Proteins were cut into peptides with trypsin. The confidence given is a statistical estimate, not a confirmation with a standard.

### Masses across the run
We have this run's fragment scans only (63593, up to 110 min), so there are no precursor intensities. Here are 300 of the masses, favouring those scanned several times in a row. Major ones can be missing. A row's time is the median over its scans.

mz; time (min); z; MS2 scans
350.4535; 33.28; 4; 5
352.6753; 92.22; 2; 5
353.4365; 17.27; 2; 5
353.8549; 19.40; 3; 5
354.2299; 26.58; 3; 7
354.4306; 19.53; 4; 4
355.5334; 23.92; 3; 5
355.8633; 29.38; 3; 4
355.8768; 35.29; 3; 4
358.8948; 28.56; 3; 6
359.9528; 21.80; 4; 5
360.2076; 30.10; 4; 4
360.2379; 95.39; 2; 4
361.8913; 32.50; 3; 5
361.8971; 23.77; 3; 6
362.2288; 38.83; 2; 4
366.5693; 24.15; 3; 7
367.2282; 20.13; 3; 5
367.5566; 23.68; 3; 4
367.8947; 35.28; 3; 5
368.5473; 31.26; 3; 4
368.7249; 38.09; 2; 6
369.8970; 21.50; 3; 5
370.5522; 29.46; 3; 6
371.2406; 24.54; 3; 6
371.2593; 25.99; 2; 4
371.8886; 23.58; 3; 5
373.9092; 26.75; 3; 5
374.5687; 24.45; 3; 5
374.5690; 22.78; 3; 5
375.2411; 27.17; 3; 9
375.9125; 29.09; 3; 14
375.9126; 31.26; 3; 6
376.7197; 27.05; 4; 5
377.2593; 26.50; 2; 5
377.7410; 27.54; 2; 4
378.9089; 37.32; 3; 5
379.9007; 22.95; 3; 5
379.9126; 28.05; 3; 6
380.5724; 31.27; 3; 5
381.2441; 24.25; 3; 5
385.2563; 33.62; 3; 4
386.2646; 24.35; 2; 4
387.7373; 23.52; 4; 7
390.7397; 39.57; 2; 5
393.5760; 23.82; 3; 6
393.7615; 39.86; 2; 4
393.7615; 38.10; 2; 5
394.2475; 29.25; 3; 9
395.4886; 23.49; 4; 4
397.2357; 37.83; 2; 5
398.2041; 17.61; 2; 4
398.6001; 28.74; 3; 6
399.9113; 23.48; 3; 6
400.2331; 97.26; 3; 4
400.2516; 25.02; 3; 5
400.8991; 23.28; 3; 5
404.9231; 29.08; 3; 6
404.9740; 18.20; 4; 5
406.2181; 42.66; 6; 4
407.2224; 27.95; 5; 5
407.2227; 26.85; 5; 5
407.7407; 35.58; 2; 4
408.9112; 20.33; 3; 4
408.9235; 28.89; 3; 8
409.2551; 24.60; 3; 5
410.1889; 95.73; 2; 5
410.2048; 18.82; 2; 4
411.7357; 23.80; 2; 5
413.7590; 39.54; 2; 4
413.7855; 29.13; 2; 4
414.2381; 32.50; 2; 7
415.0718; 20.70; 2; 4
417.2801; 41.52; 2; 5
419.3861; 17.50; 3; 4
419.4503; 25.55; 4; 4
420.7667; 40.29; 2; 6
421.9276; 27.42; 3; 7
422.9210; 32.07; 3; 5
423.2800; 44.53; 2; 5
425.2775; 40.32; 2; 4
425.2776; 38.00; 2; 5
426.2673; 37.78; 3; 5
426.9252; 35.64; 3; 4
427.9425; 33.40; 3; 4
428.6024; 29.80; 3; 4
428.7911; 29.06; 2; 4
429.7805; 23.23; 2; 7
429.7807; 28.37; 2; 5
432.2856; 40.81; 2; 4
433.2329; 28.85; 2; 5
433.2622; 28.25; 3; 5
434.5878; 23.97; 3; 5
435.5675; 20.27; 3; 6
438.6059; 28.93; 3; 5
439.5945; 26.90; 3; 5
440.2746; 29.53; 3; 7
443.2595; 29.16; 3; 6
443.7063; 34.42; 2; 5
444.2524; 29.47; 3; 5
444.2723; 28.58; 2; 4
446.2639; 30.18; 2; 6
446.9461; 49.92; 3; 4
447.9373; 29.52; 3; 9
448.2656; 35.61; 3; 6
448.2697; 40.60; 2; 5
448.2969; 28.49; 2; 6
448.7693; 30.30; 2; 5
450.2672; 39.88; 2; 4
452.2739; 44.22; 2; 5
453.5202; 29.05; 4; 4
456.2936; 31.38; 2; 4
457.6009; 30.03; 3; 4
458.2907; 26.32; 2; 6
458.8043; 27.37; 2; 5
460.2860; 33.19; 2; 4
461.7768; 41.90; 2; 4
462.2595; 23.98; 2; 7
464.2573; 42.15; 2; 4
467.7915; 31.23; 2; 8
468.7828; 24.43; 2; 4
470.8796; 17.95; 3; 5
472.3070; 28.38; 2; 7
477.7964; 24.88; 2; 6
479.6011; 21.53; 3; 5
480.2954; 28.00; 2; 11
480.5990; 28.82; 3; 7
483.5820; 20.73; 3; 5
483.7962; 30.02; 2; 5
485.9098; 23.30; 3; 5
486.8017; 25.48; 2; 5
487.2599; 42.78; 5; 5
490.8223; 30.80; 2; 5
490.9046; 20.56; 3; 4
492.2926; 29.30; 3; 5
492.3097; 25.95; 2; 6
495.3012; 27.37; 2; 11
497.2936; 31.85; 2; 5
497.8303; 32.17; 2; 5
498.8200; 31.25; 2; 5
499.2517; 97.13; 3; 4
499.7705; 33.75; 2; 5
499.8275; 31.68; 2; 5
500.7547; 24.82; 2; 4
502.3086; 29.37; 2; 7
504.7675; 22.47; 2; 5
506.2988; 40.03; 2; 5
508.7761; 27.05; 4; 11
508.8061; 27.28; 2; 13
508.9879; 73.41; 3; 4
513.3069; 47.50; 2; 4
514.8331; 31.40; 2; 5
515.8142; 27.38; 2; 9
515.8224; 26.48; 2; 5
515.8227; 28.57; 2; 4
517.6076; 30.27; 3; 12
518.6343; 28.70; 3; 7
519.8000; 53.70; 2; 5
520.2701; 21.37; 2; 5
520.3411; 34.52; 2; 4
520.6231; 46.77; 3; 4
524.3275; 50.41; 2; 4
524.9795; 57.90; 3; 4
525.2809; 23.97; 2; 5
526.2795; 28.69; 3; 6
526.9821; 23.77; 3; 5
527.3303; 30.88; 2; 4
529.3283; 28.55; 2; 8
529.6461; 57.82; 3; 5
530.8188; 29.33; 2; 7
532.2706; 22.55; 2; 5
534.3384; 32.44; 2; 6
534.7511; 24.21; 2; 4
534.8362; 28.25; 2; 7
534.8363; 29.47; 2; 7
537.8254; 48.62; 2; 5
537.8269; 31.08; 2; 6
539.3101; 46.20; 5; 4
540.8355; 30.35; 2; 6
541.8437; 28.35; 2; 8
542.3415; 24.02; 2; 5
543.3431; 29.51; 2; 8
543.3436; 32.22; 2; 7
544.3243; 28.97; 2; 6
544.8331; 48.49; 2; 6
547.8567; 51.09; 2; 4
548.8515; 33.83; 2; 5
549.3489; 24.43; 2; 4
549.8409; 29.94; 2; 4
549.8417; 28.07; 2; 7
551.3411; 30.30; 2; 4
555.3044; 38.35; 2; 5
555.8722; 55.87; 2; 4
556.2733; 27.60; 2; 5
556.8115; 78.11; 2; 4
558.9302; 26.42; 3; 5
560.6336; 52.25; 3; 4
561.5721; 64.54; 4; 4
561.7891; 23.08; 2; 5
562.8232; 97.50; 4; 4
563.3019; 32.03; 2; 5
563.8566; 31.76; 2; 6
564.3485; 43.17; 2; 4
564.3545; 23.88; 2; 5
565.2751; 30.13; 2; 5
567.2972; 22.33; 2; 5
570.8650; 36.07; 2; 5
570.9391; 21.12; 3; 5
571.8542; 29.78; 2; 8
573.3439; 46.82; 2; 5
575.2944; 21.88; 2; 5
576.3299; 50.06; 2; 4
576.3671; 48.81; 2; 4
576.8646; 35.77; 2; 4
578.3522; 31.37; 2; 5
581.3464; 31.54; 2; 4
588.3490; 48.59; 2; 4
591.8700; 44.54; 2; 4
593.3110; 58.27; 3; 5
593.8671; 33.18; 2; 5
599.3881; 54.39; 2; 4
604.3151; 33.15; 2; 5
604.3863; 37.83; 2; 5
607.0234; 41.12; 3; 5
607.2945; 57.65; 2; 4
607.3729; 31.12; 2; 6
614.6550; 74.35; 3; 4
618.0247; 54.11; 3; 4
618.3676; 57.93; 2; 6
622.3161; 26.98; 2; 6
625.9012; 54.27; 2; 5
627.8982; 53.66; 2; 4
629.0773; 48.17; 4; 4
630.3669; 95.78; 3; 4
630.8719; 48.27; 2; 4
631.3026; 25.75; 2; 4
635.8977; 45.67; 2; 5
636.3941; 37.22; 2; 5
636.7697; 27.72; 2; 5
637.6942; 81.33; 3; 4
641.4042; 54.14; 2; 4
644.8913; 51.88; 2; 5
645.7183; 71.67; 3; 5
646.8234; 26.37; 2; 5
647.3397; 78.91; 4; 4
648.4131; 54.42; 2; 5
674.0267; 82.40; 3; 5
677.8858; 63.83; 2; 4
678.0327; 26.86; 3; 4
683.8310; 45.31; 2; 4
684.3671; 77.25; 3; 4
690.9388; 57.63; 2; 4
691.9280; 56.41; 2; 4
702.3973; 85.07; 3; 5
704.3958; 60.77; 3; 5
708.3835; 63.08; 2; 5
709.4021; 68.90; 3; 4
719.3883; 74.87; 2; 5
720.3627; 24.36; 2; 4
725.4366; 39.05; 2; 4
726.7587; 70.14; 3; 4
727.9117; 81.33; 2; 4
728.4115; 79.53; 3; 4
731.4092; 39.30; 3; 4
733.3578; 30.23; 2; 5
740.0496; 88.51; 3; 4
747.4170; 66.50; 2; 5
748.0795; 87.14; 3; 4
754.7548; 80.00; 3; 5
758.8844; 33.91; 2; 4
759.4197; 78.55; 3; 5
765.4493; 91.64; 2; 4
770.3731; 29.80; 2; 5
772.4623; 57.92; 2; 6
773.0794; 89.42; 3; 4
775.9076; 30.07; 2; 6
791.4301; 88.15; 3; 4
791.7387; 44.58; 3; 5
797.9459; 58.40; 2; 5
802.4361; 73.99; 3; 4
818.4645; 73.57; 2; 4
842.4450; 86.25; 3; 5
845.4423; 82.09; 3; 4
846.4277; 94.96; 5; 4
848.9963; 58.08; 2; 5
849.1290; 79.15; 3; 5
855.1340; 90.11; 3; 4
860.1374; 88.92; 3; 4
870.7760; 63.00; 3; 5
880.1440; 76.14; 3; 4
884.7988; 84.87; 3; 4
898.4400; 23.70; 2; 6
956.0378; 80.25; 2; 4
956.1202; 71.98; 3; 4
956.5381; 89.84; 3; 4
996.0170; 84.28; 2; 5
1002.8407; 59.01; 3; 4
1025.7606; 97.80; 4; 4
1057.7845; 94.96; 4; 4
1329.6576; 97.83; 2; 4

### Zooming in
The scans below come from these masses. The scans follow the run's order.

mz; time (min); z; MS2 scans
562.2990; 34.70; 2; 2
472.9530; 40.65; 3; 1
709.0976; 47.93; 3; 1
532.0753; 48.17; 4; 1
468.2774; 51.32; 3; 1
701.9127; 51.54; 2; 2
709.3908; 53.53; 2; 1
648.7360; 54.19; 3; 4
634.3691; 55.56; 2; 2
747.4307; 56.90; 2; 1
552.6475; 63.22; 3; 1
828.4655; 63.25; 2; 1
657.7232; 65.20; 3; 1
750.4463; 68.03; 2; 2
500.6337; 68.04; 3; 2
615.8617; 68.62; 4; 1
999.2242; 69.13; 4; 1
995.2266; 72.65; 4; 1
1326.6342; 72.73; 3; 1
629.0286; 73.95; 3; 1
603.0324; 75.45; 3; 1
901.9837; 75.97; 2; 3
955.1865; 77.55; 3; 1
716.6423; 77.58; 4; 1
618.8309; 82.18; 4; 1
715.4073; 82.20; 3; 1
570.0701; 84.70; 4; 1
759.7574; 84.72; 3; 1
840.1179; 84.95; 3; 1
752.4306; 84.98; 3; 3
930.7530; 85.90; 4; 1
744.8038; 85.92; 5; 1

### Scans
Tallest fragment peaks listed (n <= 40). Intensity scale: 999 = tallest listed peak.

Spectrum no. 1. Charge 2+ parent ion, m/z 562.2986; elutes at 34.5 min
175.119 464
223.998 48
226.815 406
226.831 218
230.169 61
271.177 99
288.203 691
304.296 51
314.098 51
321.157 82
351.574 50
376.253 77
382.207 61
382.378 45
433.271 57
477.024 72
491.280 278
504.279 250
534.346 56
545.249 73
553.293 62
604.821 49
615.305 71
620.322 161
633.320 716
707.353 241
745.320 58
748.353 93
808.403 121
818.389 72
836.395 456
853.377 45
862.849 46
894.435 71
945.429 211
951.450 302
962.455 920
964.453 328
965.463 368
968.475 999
Annotation: 175.119 (y1), 288.203 (y2), 504.279 (y4), 633.320 (y5), 748.353 (y6), 376.253 (b1), 491.280 (b2), 620.322 (b3), 707.353 (b4), 836.395 (b5), 271.177 (y2-NH3), 615.305 (y5-H2O), 818.389 (b5-H2O), 808.403 (a5), 553.293 (p-H2O++)
Assignment: [TMTpro]-ADESELR, probability 99%

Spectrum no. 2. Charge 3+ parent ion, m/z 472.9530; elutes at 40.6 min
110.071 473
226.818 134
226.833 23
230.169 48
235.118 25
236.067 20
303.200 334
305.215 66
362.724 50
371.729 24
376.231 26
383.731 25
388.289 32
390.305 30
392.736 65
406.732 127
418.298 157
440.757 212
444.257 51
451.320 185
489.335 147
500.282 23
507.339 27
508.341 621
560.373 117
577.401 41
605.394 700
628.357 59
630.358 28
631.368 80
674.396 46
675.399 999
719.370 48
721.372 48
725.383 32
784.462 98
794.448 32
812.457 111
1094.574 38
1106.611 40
Annotation: 451.320 (y1), 508.341 (y2), 605.394 (y3), 303.200 (y3++), 371.729 (y4++), 500.282 (y7++), 418.298 (b1), 489.335 (b2), 560.373 (b3), 675.399 (b4), 812.457 (b5), 406.732 (b5++), 794.448 (b5-H2O), 390.305 (a1), 784.462 (a5), 235.118 (int HP), 110.071 (imm(H)), 305.215 (tag ion)
Assignment: [TMTpro]-LAADHPGK[TMTpro], probability 99%

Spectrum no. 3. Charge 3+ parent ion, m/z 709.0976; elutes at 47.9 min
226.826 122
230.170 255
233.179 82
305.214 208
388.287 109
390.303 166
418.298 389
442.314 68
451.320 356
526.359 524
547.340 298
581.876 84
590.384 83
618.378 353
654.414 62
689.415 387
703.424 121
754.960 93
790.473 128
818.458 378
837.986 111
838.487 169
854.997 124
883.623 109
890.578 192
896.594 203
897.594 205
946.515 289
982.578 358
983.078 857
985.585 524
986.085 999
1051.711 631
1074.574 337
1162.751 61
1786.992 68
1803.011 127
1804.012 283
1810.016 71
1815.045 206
Annotation: 451.320 (y1), 883.623 (y2), 442.314 (y2++), 1051.711 (y4), 526.359 (y4++), 590.384 (y5++), 654.414 (y6++), 418.298 (b1), 547.340 (b2), 618.378 (b3), 689.415 (b4), 818.458 (b5), 946.515 (b6), 1074.574 (b7), 837.986 (b10++), 1162.751 (y5-NH3), 581.876 (y5-NH3++), 390.303 (a1), 703.424 (p-NH3+++), 305.214 (tag ion), 838.487 (b10++ iso1)
Assignment: [TMTpro]-IEAAEQQPAK[TMTpro]K[TMTpro], probability 99%

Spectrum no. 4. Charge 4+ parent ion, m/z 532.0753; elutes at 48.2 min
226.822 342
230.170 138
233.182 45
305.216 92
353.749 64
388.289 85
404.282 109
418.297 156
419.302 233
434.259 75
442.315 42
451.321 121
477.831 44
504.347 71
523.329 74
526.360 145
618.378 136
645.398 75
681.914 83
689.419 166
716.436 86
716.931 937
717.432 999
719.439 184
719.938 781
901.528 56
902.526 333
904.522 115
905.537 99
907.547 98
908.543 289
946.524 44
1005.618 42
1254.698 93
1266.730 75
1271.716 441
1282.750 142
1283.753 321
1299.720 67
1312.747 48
Same neutral mass as scan 3, at another charge and at about the same time. Recurring here: scan 3's b1, b3, b4, b6, y1, y2++ and y4++.
Annotation: 451.321 (y1), 442.315 (y2++), 477.831 (y3++), 526.360 (y4++), 418.297 (b1), 618.378 (b3), 689.419 (b4), 946.524 (b6), 305.216 (tag ion)
Assignment: [TMTpro]-IEAAEQQPAK[TMTpro]K[TMTpro], probability 90%

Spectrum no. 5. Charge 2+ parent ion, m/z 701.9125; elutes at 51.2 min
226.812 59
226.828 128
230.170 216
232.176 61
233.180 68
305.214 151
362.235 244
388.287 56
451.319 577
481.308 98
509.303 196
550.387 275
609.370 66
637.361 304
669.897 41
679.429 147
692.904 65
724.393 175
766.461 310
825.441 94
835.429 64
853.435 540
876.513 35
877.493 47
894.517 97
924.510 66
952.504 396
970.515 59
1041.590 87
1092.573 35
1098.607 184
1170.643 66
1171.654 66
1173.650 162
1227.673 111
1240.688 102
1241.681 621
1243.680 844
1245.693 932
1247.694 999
Annotation: 451.319 (y1), 550.387 (y2), 679.429 (y3), 766.461 (y4), 894.517 (y5), 1041.590 (y6), 362.235 (b1), 509.303 (b2), 637.361 (b3), 724.393 (b4), 853.435 (b5), 952.504 (b6), 876.513 (y5-H2O), 877.493 (y5-NH3), 835.429 (b5-H2O), 481.308 (a2), 609.370 (a3), 825.441 (a5), 924.510 (a6), 692.904 (p-H2O++), 305.214 (tag ion)
Assignment: [TMTpro]-GFQSEVK[TMTpro], probability 99%

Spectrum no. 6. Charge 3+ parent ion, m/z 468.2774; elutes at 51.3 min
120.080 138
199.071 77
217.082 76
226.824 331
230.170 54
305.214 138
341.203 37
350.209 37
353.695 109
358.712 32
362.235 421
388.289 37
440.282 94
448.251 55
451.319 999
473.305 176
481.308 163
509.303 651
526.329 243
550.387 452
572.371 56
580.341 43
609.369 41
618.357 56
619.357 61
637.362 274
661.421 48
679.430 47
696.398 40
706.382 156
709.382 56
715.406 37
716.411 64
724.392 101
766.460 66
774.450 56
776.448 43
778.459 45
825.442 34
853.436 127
Same neutral mass as scan 5, at another charge and at about the same time. Recurring here: scan 5's b2, b3, b4, b5, y1, y2, y3 and y4.
Annotation: 451.319 (y1), 550.387 (y2), 679.430 (y3), 766.460 (y4), 362.235 (b1), 509.303 (b2), 637.362 (b3), 724.392 (b4), 853.436 (b5), 661.421 (y3-H2O), 619.357 (b3-H2O), 706.382 (b4-H2O), 481.308 (a2), 609.369 (a3), 696.398 (a4), 825.442 (a5), 199.071 (int SE-H2O), 217.082 (int SE), 120.080 (imm(F)), 305.214 (tag ion)
Assignment: [TMTpro]-GFQSEVK[TMTpro], probability 99%

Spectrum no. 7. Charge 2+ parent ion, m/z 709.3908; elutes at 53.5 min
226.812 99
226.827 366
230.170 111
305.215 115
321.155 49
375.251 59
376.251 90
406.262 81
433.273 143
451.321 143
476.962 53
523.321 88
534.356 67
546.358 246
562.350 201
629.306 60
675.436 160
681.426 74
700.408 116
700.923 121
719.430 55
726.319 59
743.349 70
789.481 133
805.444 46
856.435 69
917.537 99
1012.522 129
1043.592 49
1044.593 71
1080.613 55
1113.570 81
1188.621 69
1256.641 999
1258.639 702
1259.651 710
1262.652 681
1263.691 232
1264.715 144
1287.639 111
Annotation: 629.306 (y4), 743.349 (y5), 856.435 (y6), 1012.522 (y8), 406.262 (b1), 562.350 (b3), 675.436 (b4), 789.481 (b5), 917.537 (b6), 1080.613 (b7), 321.155 (y2-NH3), 726.319 (y5-NH3), 534.356 (a3), 305.215 (tag ion)
Assignment: [TMTpro]-TGVINQYYR, probability 99%

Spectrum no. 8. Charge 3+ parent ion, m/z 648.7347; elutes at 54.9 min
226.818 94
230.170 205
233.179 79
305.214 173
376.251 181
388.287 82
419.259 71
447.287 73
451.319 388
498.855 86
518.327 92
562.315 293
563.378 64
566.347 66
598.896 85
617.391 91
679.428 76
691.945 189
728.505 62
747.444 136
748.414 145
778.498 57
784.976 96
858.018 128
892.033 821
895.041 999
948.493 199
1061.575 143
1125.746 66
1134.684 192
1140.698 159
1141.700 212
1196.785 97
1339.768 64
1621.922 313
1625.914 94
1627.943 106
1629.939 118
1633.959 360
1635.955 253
Annotation: 451.319 (y1), 498.855 (y3++), 1125.746 (y4), 563.378 (y4++), 1196.785 (y5), 598.896 (y5++), 691.945 (y7++), 784.976 (y9++), 376.251 (b1), 447.287 (b2), 562.315 (b3), 748.414 (b5), 948.493 (b7), 1061.575 (b8), 747.444 (b9++), 305.214 (tag ion)
Assignment: [TMTpro]-AADSVAEIK[TMTpro]K[TMTpro], probability 99%

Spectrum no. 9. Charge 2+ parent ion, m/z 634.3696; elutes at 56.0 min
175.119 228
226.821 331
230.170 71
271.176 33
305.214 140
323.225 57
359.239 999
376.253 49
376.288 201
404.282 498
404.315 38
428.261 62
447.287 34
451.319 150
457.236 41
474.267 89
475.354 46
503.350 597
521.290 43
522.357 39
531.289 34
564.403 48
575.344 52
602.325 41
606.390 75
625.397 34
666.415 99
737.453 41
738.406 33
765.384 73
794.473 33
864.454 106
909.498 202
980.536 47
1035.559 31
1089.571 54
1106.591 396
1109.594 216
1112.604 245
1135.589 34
Annotation: 175.119 (y1), 359.239 (y3), 474.267 (y4), 531.289 (y5), 602.325 (y6), 765.384 (y7), 864.454 (y8), 404.282 (b1), 503.350 (b2), 666.415 (b3), 737.453 (b4), 794.473 (b5), 909.498 (b6), 980.536 (b7), 271.176 (y2-NH3), 457.236 (y4-NH3), 376.288 (a1), 475.354 (a2), 305.214 (tag ion)
Assignment: [TMTpro]-VVYAGN[Deamidated]ALR, probability 99%

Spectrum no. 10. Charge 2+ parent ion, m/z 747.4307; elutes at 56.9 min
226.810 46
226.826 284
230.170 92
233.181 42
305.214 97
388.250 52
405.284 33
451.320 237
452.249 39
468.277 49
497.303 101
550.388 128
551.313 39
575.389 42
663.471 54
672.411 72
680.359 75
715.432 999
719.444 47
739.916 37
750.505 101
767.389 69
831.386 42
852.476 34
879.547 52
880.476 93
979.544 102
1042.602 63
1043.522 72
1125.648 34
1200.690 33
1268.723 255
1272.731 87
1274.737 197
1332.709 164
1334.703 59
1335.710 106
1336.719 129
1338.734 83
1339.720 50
Annotation: 451.320 (y1), 550.388 (y2), 663.471 (y3), 750.505 (y4), 879.547 (y5), 1042.602 (y6), 452.249 (b1), 831.386 (b4), 551.313 (b2-CH4SO), 680.359 (b3-CH4SO), 767.389 (b4-CH4SO), 880.476 (b5-CH4SO), 979.544 (b6-CH4SO), 715.432 (p-CH4SO++), 305.214 (tag ion)
Assignment: [TMTpro]-M[Oxidation]YESIVK[TMTpro], probability 99%

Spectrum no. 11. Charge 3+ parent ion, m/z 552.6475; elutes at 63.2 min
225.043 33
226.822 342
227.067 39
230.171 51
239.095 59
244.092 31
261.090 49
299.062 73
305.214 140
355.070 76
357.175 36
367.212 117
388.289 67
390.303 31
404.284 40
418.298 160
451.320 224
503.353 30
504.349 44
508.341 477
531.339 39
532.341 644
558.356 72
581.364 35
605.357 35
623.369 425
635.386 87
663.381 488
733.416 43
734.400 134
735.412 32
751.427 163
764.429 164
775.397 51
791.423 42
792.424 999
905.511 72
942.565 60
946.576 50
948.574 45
Annotation: 451.320 (y1), 508.341 (y2), 623.369 (y3), 751.427 (y4), 418.298 (b1), 532.341 (b2), 663.381 (b3), 792.424 (b4), 905.511 (b5), 605.357 (y3-H2O), 733.416 (y4-H2O), 734.400 (y4-NH3), 367.212 (y4-H2O++), 775.397 (b4-NH3), 390.303 (a1), 504.349 (a2), 635.386 (a3), 764.429 (a4), 244.092 (int QD), 261.090 (int ME), 357.175 (int IQD), 305.214 (tag ion)
Assignment: [TMTpro]-LNMEIQDGK[TMTpro], probability 99%

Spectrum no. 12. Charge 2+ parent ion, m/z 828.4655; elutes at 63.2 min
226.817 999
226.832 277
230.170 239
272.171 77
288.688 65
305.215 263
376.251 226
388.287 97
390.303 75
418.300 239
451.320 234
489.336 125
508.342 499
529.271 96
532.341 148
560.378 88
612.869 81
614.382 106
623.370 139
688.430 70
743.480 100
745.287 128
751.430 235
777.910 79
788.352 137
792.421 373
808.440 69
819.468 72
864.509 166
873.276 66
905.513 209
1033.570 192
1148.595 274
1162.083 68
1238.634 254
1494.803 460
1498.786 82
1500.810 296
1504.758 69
The same neutral mass as scan 11, in a different charge state and at about the same time. The peaks in common include scan 11's b1, b2, b4, b5, y1, y2, y3 and y4.
Annotation: 451.320 (y1), 508.342 (y2), 623.370 (y3), 751.430 (y4), 864.509 (y5), 1238.634 (y8), 418.300 (b1), 532.341 (b2), 792.421 (b4), 905.513 (b5), 1033.570 (b6), 1148.595 (b7), 390.303 (a1), 819.468 (p-H2O++), 305.215 (tag ion)
Assignment: [TMTpro]-LNMEIQDGK[TMTpro], probability 99%

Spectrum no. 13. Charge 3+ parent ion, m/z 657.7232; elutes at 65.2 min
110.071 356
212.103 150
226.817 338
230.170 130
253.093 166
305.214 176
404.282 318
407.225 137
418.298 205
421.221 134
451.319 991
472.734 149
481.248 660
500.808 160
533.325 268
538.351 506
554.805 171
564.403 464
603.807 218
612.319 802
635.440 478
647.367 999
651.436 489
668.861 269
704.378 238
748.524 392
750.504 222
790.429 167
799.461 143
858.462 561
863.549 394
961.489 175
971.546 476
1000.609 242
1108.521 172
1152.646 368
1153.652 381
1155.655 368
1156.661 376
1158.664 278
Annotation: 451.319 (y1), 564.403 (y2), 635.440 (y3), 748.524 (y4), 863.549 (y5), 1000.609 (y6), 500.808 (y6++), 404.282 (b1), 533.325 (b2), 647.367 (b3), 858.462 (b5), 971.546 (b6), 554.805 (b7++), 612.319 (b8++), 668.861 (b9++), 704.378 (b10++), 603.807 (b8-NH3++), 212.103 (int NP), 253.093 (int HD), 110.071 (imm(H)), 305.214 (tag ion)
Assignment: [TMTpro]-VENPNLHDLAIK[TMTpro], probability 99%
Apparently also in the isolation window: [TMTpro]-IENENGM[Oxidation]IVLSK[TMTpro] (3+), giving 538.351 (y2), 651.436 (y3), 750.504 (y4), 790.429 (b4), 961.489 (b6), 1108.521 (b7)

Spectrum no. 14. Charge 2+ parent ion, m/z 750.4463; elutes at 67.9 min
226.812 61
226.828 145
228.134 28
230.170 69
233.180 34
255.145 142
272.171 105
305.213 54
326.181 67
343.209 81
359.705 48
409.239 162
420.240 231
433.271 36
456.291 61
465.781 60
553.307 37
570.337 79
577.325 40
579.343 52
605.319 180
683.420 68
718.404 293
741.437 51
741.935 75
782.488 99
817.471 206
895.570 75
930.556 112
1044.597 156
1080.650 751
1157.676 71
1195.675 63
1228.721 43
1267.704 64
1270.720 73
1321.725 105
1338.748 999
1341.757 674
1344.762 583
Annotation: 272.171 (y2), 343.209 (y3), 456.291 (y4), 570.337 (y5), 683.420 (y6), 782.488 (y7), 895.570 (y8), 1080.650 (y10), 420.240 (b1), 605.319 (b3), 718.404 (b4), 817.471 (b5), 930.556 (b6), 1044.597 (b7), 1157.676 (b8), 1228.721 (b9), 255.145 (y2-NH3), 326.181 (y3-NH3), 553.307 (y5-NH3), 577.325 (a3), 741.437 (p-H2O++), 741.935 (p-NH3++), 228.134 (int LN), 305.213 (tag ion)
Assignment: [TMTpro]-DGQIVLNIAPR, probability 99%

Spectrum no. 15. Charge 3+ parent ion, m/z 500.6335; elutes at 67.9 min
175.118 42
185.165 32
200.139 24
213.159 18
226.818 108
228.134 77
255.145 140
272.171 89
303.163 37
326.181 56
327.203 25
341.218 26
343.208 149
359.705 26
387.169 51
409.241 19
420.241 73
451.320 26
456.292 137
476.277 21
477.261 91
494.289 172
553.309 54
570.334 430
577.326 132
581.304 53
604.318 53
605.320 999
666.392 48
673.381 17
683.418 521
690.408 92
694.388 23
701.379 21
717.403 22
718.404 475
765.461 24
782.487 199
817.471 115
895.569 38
The same neutral mass as scan 14, in a different charge state and at about the same time. The peaks in common include that scan's b5, y2, y3, y4, y5, y6, y7 and y8.
Annotation: 175.118 (y1), 272.171 (y2), 343.208 (y3), 456.292 (y4), 570.334 (y5), 683.418 (y6), 782.487 (y7), 895.569 (y8), 420.241 (b1), 477.261 (b2), 605.320 (b3), 718.404 (b4), 817.471 (b5), 255.145 (y2-NH3), 326.181 (y3-NH3), 553.309 (y5-NH3), 666.392 (y6-NH3), 765.461 (y7-NH3), 701.379 (b4-NH3), 577.326 (a3), 690.408 (a4), 185.165 (int IV-CO), 200.139 (int LN-CO), 213.159 (int IV), 228.134 (int LN), 327.203 (int VLN), 341.218 (int QIV)
Assignment: [TMTpro]-DGQIVLNIAPR, probability 99%

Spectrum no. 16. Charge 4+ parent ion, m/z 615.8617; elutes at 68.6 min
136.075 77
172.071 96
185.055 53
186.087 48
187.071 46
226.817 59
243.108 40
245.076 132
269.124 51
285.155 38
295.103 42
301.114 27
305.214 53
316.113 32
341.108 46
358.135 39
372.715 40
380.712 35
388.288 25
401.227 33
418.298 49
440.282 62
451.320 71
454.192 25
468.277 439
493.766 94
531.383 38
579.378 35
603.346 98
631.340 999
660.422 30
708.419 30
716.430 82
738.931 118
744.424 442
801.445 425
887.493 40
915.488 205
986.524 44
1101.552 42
Annotation: 451.320 (y1), 579.378 (y2), 708.419 (y3), 418.298 (b1), 531.383 (b2), 660.422 (b3), 738.931 (b8++), 136.075 (imm(Y)), 305.214 (tag ion)
Assignment: [TMTpro]-LLEGPDK[TMTpro]DIYEQK[TMTpro], probability 90%

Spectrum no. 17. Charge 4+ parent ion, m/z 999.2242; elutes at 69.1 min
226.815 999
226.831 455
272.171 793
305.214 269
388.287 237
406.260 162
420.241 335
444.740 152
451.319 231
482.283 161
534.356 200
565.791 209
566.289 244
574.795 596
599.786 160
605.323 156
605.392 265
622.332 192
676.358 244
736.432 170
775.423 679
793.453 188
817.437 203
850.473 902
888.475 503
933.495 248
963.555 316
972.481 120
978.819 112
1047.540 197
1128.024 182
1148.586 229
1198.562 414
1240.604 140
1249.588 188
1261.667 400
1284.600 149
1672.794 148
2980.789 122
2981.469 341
Annotation: 272.171 (y2), 972.481 (y9), 1198.562 (y11), 599.786 (y11++), 406.260 (b1), 817.437 (b5), 888.475 (b6), 1128.024 (b17++), 1284.600 (b20++), 305.214 (tag ion)
Assignment: [TMTpro]-TPEGQAPEEIIM[Oxidation]DQHEEIEAVEPEASAEQVDPR, probability 90%

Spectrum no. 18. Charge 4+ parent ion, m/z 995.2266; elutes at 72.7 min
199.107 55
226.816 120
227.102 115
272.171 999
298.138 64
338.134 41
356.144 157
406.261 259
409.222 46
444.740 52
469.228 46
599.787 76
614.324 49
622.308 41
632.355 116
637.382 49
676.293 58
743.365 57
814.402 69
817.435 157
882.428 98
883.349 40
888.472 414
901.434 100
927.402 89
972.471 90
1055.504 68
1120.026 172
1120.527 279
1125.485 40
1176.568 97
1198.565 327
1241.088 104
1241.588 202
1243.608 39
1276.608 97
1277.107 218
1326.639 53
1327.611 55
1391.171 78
Relative to scan 17, the neutral mass is about 15.99 Da lighter. The peaks in common include scan 17's b1, b5, b6, y2, y9, y11 and y11++. Moved by the same mass, divided by the ion's charge: that scan's b17++ to 1120.026, b20++ to 1276.608.
Annotation: 272.171 (y2), 614.324 (y5), 743.365 (y6), 814.402 (y7), 901.434 (y8), 972.471 (y9), 1198.565 (y11), 599.787 (y11++), 1327.611 (y12), 406.261 (b1), 632.355 (b3), 817.435 (b5), 888.472 (b6), 1243.608 (b9), 1055.504 (b16++), 1120.026 (b17++), 1176.568 (b18++), 1241.088 (b19++), 1276.608 (b20++), 1326.639 (p+++), 199.107 (int PE-CO), 227.102 (int PE), 298.138 (int APE), 338.134 (int PEE-H2O), 356.144 (int PEE), 469.228 (int PEEI), 1120.527 (b17++ iso1), 1241.588 (b19++ iso1), 1277.107 (b20++ iso1)
Assignment: [TMTpro]-TPEGQAPEEIIMDQHEEIEAVEPEASAEQVDPR, probability 99%

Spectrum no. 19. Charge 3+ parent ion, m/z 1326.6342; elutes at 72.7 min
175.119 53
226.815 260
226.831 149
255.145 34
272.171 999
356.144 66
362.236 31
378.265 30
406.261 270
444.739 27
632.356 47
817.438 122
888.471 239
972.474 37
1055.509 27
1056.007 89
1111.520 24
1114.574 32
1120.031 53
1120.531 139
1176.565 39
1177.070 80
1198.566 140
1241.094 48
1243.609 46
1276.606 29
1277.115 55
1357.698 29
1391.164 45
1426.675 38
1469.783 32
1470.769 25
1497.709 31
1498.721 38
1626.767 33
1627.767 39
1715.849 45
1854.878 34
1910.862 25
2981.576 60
The same neutral mass as scan 18, at another charge and at about the same time. Shared peaks include that scan's b16++, b17++, b18++, b19++, b20++, y2, y9 and y11.
Annotation: 175.119 (y1), 272.171 (y2), 972.474 (y9), 1198.566 (y11), 1426.675 (y13), 1497.709 (y14), 1626.767 (y15), 406.261 (b1), 632.356 (b3), 817.438 (b5), 888.471 (b6), 1114.574 (b8), 1243.609 (b9), 1469.783 (b11), 1715.849 (b13), 1055.509 (b16++), 1120.031 (b17++), 1176.565 (b18++), 1241.094 (b19++), 1276.606 (b20++), 255.145 (y2-NH3), 1111.520 (b17-NH3++), 378.265 (a1), 356.144 (int PEE), 1120.531 (b17++ iso1), 1177.070 (b18++ iso1), 1277.115 (b20++ iso1), 1498.721 (y14 iso1), 1627.767 (y15 iso1)
Assignment: [TMTpro]-TPEGQAPEEIIMDQHEEIEAVEPEASAEQVDPR, probability 99%

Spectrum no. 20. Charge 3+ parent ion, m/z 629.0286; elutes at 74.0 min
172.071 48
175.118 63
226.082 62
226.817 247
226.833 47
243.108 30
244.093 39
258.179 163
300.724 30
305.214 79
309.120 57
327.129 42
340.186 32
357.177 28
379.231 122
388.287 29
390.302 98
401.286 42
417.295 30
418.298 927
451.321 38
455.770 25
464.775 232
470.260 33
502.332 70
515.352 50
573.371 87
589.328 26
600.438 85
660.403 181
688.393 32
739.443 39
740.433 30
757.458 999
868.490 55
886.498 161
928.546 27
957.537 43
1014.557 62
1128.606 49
Annotation: 175.118 (y1), 401.286 (y3), 502.332 (y4), 573.371 (y5), 660.403 (y6), 757.458 (y7), 379.231 (y7++), 886.498 (y8), 957.537 (y9), 1014.557 (y10), 418.298 (b1), 515.352 (b2), 928.546 (b6), 739.443 (y7-H2O), 740.433 (y7-NH3), 868.490 (y8-H2O), 390.302 (a1), 600.438 (a3), 172.071 (int NG), 226.082 (int EN-H2O), 243.108 (int NGA), 244.093 (int EN), 340.186 (int PIE), 357.177 (int IEN), 470.260 (int PSATL), 305.214 (tag ion)
Assignment: [TMTpro]-LPIENGAEPSATLIR, probability 99%

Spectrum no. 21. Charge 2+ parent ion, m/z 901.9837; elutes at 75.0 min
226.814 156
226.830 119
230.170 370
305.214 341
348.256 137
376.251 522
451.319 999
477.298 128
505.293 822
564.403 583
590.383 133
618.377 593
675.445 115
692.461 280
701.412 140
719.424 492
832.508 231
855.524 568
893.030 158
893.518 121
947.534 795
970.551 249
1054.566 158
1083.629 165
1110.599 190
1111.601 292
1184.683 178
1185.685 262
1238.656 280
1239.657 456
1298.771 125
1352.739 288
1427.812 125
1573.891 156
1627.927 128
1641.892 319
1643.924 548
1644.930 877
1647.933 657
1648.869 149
Annotation: 1054.566 (y8), 305.214 (tag ion)
Assignment: [TMTpro]-ISEDQIFYLQSR, probability 60%
Apparently also in the isolation window: [TMTpro]-AEITLDYQLK[TMTpro] (2+), giving 451.319 (y1), 505.293 (b2), 564.403 (y2), 618.377 (b3), 692.461 (y3), 719.424 (b4), 832.508 (b5), 855.524 (y4), 947.534 (b6), 970.551 (y5), 1110.599 (b7), 1184.683 (y7), 1238.656 (b8)

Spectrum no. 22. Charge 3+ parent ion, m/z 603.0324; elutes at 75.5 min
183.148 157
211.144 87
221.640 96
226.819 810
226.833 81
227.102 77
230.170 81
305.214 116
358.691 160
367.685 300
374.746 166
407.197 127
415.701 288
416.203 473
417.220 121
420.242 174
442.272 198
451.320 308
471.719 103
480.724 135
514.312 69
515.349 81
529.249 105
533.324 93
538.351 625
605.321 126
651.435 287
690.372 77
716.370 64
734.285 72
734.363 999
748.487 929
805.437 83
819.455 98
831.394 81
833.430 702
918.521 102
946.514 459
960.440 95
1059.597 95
Annotation: 451.320 (y1), 538.351 (y2), 651.435 (y3), 748.487 (y4), 374.746 (y4++), 420.242 (b1), 605.321 (b3), 734.363 (b4), 833.430 (b5), 946.514 (b6), 1059.597 (b7), 805.437 (a5), 918.521 (a6), 183.148 (int IP-CO), 211.144 (int IP), 305.214 (tag ion)
Assignment: [TMTpro]-N[Deamidated]GQEVLIPLSK[TMTpro], probability 99%

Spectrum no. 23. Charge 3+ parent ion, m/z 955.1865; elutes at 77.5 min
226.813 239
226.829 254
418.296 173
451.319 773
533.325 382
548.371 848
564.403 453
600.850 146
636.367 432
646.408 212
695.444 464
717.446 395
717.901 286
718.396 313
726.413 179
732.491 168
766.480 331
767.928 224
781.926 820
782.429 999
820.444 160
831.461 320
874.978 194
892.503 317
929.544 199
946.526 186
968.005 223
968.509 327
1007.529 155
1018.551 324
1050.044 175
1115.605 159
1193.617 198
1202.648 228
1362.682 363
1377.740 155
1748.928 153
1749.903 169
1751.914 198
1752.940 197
Annotation: 451.319 (y1), 564.403 (y2), 695.444 (y3), 766.480 (y4), 929.544 (y5), 1115.605 (y7), 1202.648 (y8), 820.444 (b4), 600.850 (b8++), 636.367 (b9++), 717.901 (b10++), 781.926 (b11++), 831.461 (b12++), 874.978 (b13++), 968.005 (b15++), 718.396 (b10++ iso1), 782.429 (b11++ iso1), 968.509 (b15++ iso1)
Assignment: [TMTpro]-ERTELPIGAYQVSGEYAMIK[TMTpro], probability 99%

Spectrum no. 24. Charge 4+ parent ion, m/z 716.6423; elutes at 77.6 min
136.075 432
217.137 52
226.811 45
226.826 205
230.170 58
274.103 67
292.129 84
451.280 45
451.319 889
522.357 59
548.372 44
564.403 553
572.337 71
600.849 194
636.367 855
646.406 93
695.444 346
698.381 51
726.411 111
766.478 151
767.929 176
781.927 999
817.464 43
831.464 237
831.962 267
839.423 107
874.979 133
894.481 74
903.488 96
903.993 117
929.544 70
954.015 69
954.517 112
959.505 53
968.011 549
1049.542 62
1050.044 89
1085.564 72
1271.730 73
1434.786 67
Same neutral mass as scan 23, at another charge and at about the same time. The peaks in common include scan 23's b12++, b13++, b15++, y1, y2, y3, y4 and y5.
Annotation: 451.319 (y1), 564.403 (y2), 695.444 (y3), 766.478 (y4), 929.544 (y5), 572.337 (b7++), 600.849 (b8++), 1271.730 (b9), 636.367 (b9++), 1434.786 (b10), 781.927 (b11++), 831.464 (b12++), 874.979 (b13++), 903.488 (b14++), 968.011 (b15++), 1049.542 (b16++), 894.481 (b14-H2O++), 959.505 (b15-NH3++), 274.103 (int SGE), 292.129 (int YQ), 136.075 (imm(Y)), 831.962 (b12++ iso1), 903.993 (b14++ iso1), 1050.044 (b16++ iso1)
Assignment: [TMTpro]-ERTELPIGAYQVSGEYAMIK[TMTpro], probability 99%

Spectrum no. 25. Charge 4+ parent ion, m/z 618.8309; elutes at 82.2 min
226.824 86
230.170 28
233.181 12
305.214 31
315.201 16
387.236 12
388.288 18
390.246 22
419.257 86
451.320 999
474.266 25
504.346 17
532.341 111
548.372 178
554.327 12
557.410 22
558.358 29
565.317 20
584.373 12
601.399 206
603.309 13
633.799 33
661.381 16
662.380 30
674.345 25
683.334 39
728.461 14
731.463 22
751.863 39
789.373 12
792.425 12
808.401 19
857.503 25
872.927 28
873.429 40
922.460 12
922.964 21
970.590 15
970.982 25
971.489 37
Annotation: 474.266 (y4), 603.309 (y5), 674.345 (y6), 789.373 (y7), 633.799 (y11++), 683.334 (y12++), 751.863 (y13++), 808.401 (y14++), 872.927 (y15++), 922.460 (y16++), 970.982 (y17++), 419.257 (b1), 532.341 (b2), 728.461 (b4), 857.503 (b5), 970.590 (b6), 554.327 (b7++), 504.346 (a2), 601.399 (a3), 305.214 (tag ion), 873.429 (y15++ iso1), 922.964 (y16++ iso1), 971.489 (y17++ iso1)
Assignment: [TMTpro]-NIPVELHVLLNDDAETPTR plus a sodium ion in place of a proton (+21.982 Da), site not determined, probability 90%

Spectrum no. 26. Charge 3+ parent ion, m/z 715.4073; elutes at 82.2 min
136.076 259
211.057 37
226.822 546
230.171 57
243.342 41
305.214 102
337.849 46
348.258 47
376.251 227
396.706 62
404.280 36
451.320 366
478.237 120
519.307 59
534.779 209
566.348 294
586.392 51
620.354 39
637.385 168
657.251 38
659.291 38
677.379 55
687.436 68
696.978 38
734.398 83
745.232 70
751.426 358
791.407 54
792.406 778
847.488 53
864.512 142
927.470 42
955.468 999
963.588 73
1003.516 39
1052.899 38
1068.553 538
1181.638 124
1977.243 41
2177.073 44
Annotation: 451.320 (y1), 566.348 (y2), 637.385 (y3), 751.426 (y4), 864.512 (y5), 963.588 (y6), 404.280 (b1), 519.307 (b2), 620.354 (b3), 677.379 (b4), 792.406 (b5), 955.468 (b6), 1068.553 (b7), 1181.638 (b8), 734.398 (y4-NH3), 847.488 (y5-NH3), 927.470 (a6), 136.076 (imm(Y)), 305.214 (tag ion)
Assignment: [TMTpro]-VDTGDYIIVLNADK[TMTpro], probability 99%

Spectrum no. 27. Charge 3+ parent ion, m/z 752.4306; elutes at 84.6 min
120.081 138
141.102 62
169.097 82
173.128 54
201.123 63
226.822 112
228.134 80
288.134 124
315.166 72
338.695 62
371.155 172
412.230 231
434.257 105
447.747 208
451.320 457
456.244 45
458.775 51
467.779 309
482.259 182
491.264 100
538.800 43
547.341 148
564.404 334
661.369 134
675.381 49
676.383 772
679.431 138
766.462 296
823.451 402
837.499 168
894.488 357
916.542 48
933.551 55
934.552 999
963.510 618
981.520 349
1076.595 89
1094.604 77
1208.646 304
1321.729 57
Annotation: 451.320 (y1), 564.404 (y2), 679.431 (y3), 766.462 (y4), 837.499 (y5), 934.552 (y6), 467.779 (y6++), 434.257 (b1), 547.341 (b2), 676.383 (b3), 823.451 (b4), 894.488 (b5), 981.520 (b6), 1094.604 (b7), 1208.646 (b8), 1321.729 (b9), 916.542 (y6-H2O), 458.775 (y6-H2O++), 963.510 (b6-H2O), 1076.595 (b7-H2O), 141.102 (int PA-CO), 169.097 (int PA), 173.128 (int SL-CO), 201.123 (int SL), 228.134 (int LN), 315.166 (int SLN), 371.155 (int PASD), 120.081 (imm(F))
Assignment: [TMTpro]-EIEFASLNIPASDIK[TMTpro], probability 99%

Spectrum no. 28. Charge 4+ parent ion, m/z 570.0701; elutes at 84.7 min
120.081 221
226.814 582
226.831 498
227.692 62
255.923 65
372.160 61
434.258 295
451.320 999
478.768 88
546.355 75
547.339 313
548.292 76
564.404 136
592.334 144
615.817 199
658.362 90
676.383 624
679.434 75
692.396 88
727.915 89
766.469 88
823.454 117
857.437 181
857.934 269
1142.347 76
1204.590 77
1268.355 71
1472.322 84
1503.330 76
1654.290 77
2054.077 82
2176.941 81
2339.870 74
Annotation: none
Assignment: none found

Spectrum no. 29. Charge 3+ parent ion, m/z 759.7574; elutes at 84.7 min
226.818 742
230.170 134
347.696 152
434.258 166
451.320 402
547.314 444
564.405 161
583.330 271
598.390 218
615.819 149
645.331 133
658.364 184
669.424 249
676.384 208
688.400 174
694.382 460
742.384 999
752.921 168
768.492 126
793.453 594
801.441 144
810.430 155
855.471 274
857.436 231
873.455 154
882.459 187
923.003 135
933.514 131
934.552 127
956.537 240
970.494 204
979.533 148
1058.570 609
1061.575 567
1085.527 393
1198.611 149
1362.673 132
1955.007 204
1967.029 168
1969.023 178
Annotation: 451.320 (y1), 564.405 (y2), 956.537 (y6), 801.441 (y12++), 434.258 (b1), 676.384 (b3), 583.330 (y8-H2O++)
Assignment: [TMTpro]-EIEFASLNIPASDIK[TMTpro] plus a sodium ion in place of a proton (+21.982 Da), site not determined, probability 40%

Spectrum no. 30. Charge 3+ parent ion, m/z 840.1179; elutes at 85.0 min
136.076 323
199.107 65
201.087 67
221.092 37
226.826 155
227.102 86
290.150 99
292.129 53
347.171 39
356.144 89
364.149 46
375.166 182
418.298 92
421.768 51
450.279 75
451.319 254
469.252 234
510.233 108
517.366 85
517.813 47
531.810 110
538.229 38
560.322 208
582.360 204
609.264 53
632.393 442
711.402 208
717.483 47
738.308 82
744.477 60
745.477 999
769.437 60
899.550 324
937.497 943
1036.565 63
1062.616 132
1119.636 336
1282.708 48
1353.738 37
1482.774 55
Annotation: 451.319 (y1), 582.360 (y2), 711.402 (y3), 937.497 (y5), 469.252 (y5++), 1036.565 (y6), 418.298 (b1), 517.366 (b2), 632.393 (b3), 745.477 (b4), 899.550 (b6), 1062.616 (b7), 1119.636 (b8), 1282.708 (b9), 1353.738 (b10), 1482.774 (b11), 717.483 (a4), 199.107 (int PE-CO), 201.087 (int AE), 221.092 (int GY), 227.102 (int PE), 292.129 (int GYA), 356.144 (int PEE), 364.149 (int YAE), 375.166 (int PGYG), 538.229 (int PGYGY), 609.264 (int PGYGYA), 136.076 (imm(Y))
Assignment: [TMTpro]-LVDLPGYGYAEVPEEMK[TMTpro], probability 99%

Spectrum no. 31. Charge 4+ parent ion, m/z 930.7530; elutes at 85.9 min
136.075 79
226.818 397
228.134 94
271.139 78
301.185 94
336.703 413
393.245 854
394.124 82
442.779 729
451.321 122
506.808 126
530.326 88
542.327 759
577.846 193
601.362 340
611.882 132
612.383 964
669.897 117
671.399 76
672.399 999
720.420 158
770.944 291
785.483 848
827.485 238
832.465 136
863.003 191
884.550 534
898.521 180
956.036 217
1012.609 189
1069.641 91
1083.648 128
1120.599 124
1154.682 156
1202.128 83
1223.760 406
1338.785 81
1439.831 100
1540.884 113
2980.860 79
Annotation: 451.321 (y1), 1223.760 (y5), 612.383 (y5++), 1338.785 (y6), 669.897 (y6++), 1439.831 (y7), 720.420 (y7++), 1540.884 (y8), 770.944 (y8++), 827.485 (y9++), 863.003 (y10++), 898.521 (y11++), 956.036 (y12++), 1120.599 (y15++), 1202.128 (y16++), 530.326 (b3), 601.362 (b4), 672.399 (b5), 785.483 (b6), 884.550 (b7), 1012.609 (b8), 1083.648 (b9), 1154.682 (b10), 228.134 (int VQ), 271.139 (int QAA), 394.124 (int YDD), 136.075 (imm(Y))
Assignment: [TMTpro]-GPAAALVQAAYYDDVDAALTTDPNEK[TMTpro]K[TMTpro], probability 99%

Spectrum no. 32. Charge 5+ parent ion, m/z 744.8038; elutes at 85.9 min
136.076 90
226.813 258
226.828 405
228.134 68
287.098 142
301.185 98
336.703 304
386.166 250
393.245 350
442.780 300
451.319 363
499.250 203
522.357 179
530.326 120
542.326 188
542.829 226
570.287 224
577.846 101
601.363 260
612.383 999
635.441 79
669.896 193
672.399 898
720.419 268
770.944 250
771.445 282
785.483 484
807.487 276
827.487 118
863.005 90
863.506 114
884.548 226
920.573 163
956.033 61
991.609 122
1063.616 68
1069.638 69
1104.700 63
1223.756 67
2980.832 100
Same neutral mass as scan 31, in a different charge state and at about the same time. Recurring here: scan 31's y5, y5++, y6++, y7++, y8++, y9++, y10++ and y12++.
Annotation: 451.319 (y1), 1223.756 (y5), 612.383 (y5++), 669.896 (y6++), 720.419 (y7++), 770.944 (y8++), 827.487 (y9++), 863.005 (y10++), 956.033 (y12++), 530.326 (b3), 601.363 (b4), 672.399 (b5), 785.483 (b6), 884.548 (b7), 228.134 (int VQ), 136.076 (imm(Y)), 771.445 (y8++ iso1), 863.506 (y10++ iso1)
Assignment: [TMTpro]-GPAAALVQAAYYDDVDAALTTDPNEK[TMTpro]K[TMTpro], probability 99%

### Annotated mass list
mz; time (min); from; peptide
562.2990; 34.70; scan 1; [TMTpro]-ADESELR
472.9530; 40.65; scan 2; [TMTpro]-LAADHPGK[TMTpro]
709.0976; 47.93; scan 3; [TMTpro]-IEAAEQQPAK[TMTpro]K[TMTpro]
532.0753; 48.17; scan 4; [TMTpro]-IEAAEQQPAK[TMTpro]K[TMTpro]
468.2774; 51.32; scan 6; [TMTpro]-GFQSEVK[TMTpro]
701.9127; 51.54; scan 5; [TMTpro]-GFQSEVK[TMTpro]
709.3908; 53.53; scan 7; [TMTpro]-TGVINQYYR
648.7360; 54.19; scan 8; [TMTpro]-AADSVAEIK[TMTpro]K[TMTpro]
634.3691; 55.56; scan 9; [TMTpro]-VVYAGN[Deamidated]ALR
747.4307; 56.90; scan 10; [TMTpro]-M[Oxidation]YESIVK[TMTpro]
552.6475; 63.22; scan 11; [TMTpro]-LNMEIQDGK[TMTpro]
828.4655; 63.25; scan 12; [TMTpro]-LNMEIQDGK[TMTpro]
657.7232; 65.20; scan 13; [TMTpro]-VENPNLHDLAIK[TMTpro]
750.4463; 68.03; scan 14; [TMTpro]-DGQIVLNIAPR
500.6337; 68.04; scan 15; [TMTpro]-DGQIVLNIAPR
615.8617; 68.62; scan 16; [TMTpro]-LLEGPDK[TMTpro]DIYEQK[TMTpro]
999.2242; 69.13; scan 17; [TMTpro]-TPEGQAPEEIIM[Oxidation]DQHEEIEAVEPEASAEQVDPR
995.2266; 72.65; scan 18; [TMTpro]-TPEGQAPEEIIMDQHEEIEAVEPEASAEQVDPR
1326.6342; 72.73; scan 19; [TMTpro]-TPEGQAPEEIIMDQHEEIEAVEPEASAEQVDPR
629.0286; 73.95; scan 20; [TMTpro]-LPIENGAEPSATLIR
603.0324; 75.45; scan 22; [TMTpro]-N[Deamidated]GQEVLIPLSK[TMTpro]
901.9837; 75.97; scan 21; [TMTpro]-ISEDQIFYLQSR (uncertain)
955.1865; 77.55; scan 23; [TMTpro]-ERTELPIGAYQVSGEYAMIK[TMTpro]
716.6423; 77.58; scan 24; [TMTpro]-ERTELPIGAYQVSGEYAMIK[TMTpro]
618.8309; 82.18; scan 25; [TMTpro]-NIPVELHVLLNDDAETPTR plus a sodium ion in place of a proton (+21.982 Da), site not determined
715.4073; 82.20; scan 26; [TMTpro]-VDTGDYIIVLNADK[TMTpro]
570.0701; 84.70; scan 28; unknown
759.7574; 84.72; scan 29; [TMTpro]-EIEFASLNIPASDIK[TMTpro], carrying a sodium ion in place of a proton (+21.982 Da) at an undetermined site (only a guess)
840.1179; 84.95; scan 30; [TMTpro]-LVDLPGYGYAEVPEEMK[TMTpro]
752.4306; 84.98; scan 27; [TMTpro]-EIEFASLNIPASDIK[TMTpro]
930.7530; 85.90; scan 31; [TMTpro]-GPAAALVQAAYYDDVDAALTTDPNEK[TMTpro]K[TMTpro]
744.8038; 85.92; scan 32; [TMTpro]-GPAAALVQAAYYDDVDAALTTDPNEK[TMTpro]K[TMTpro]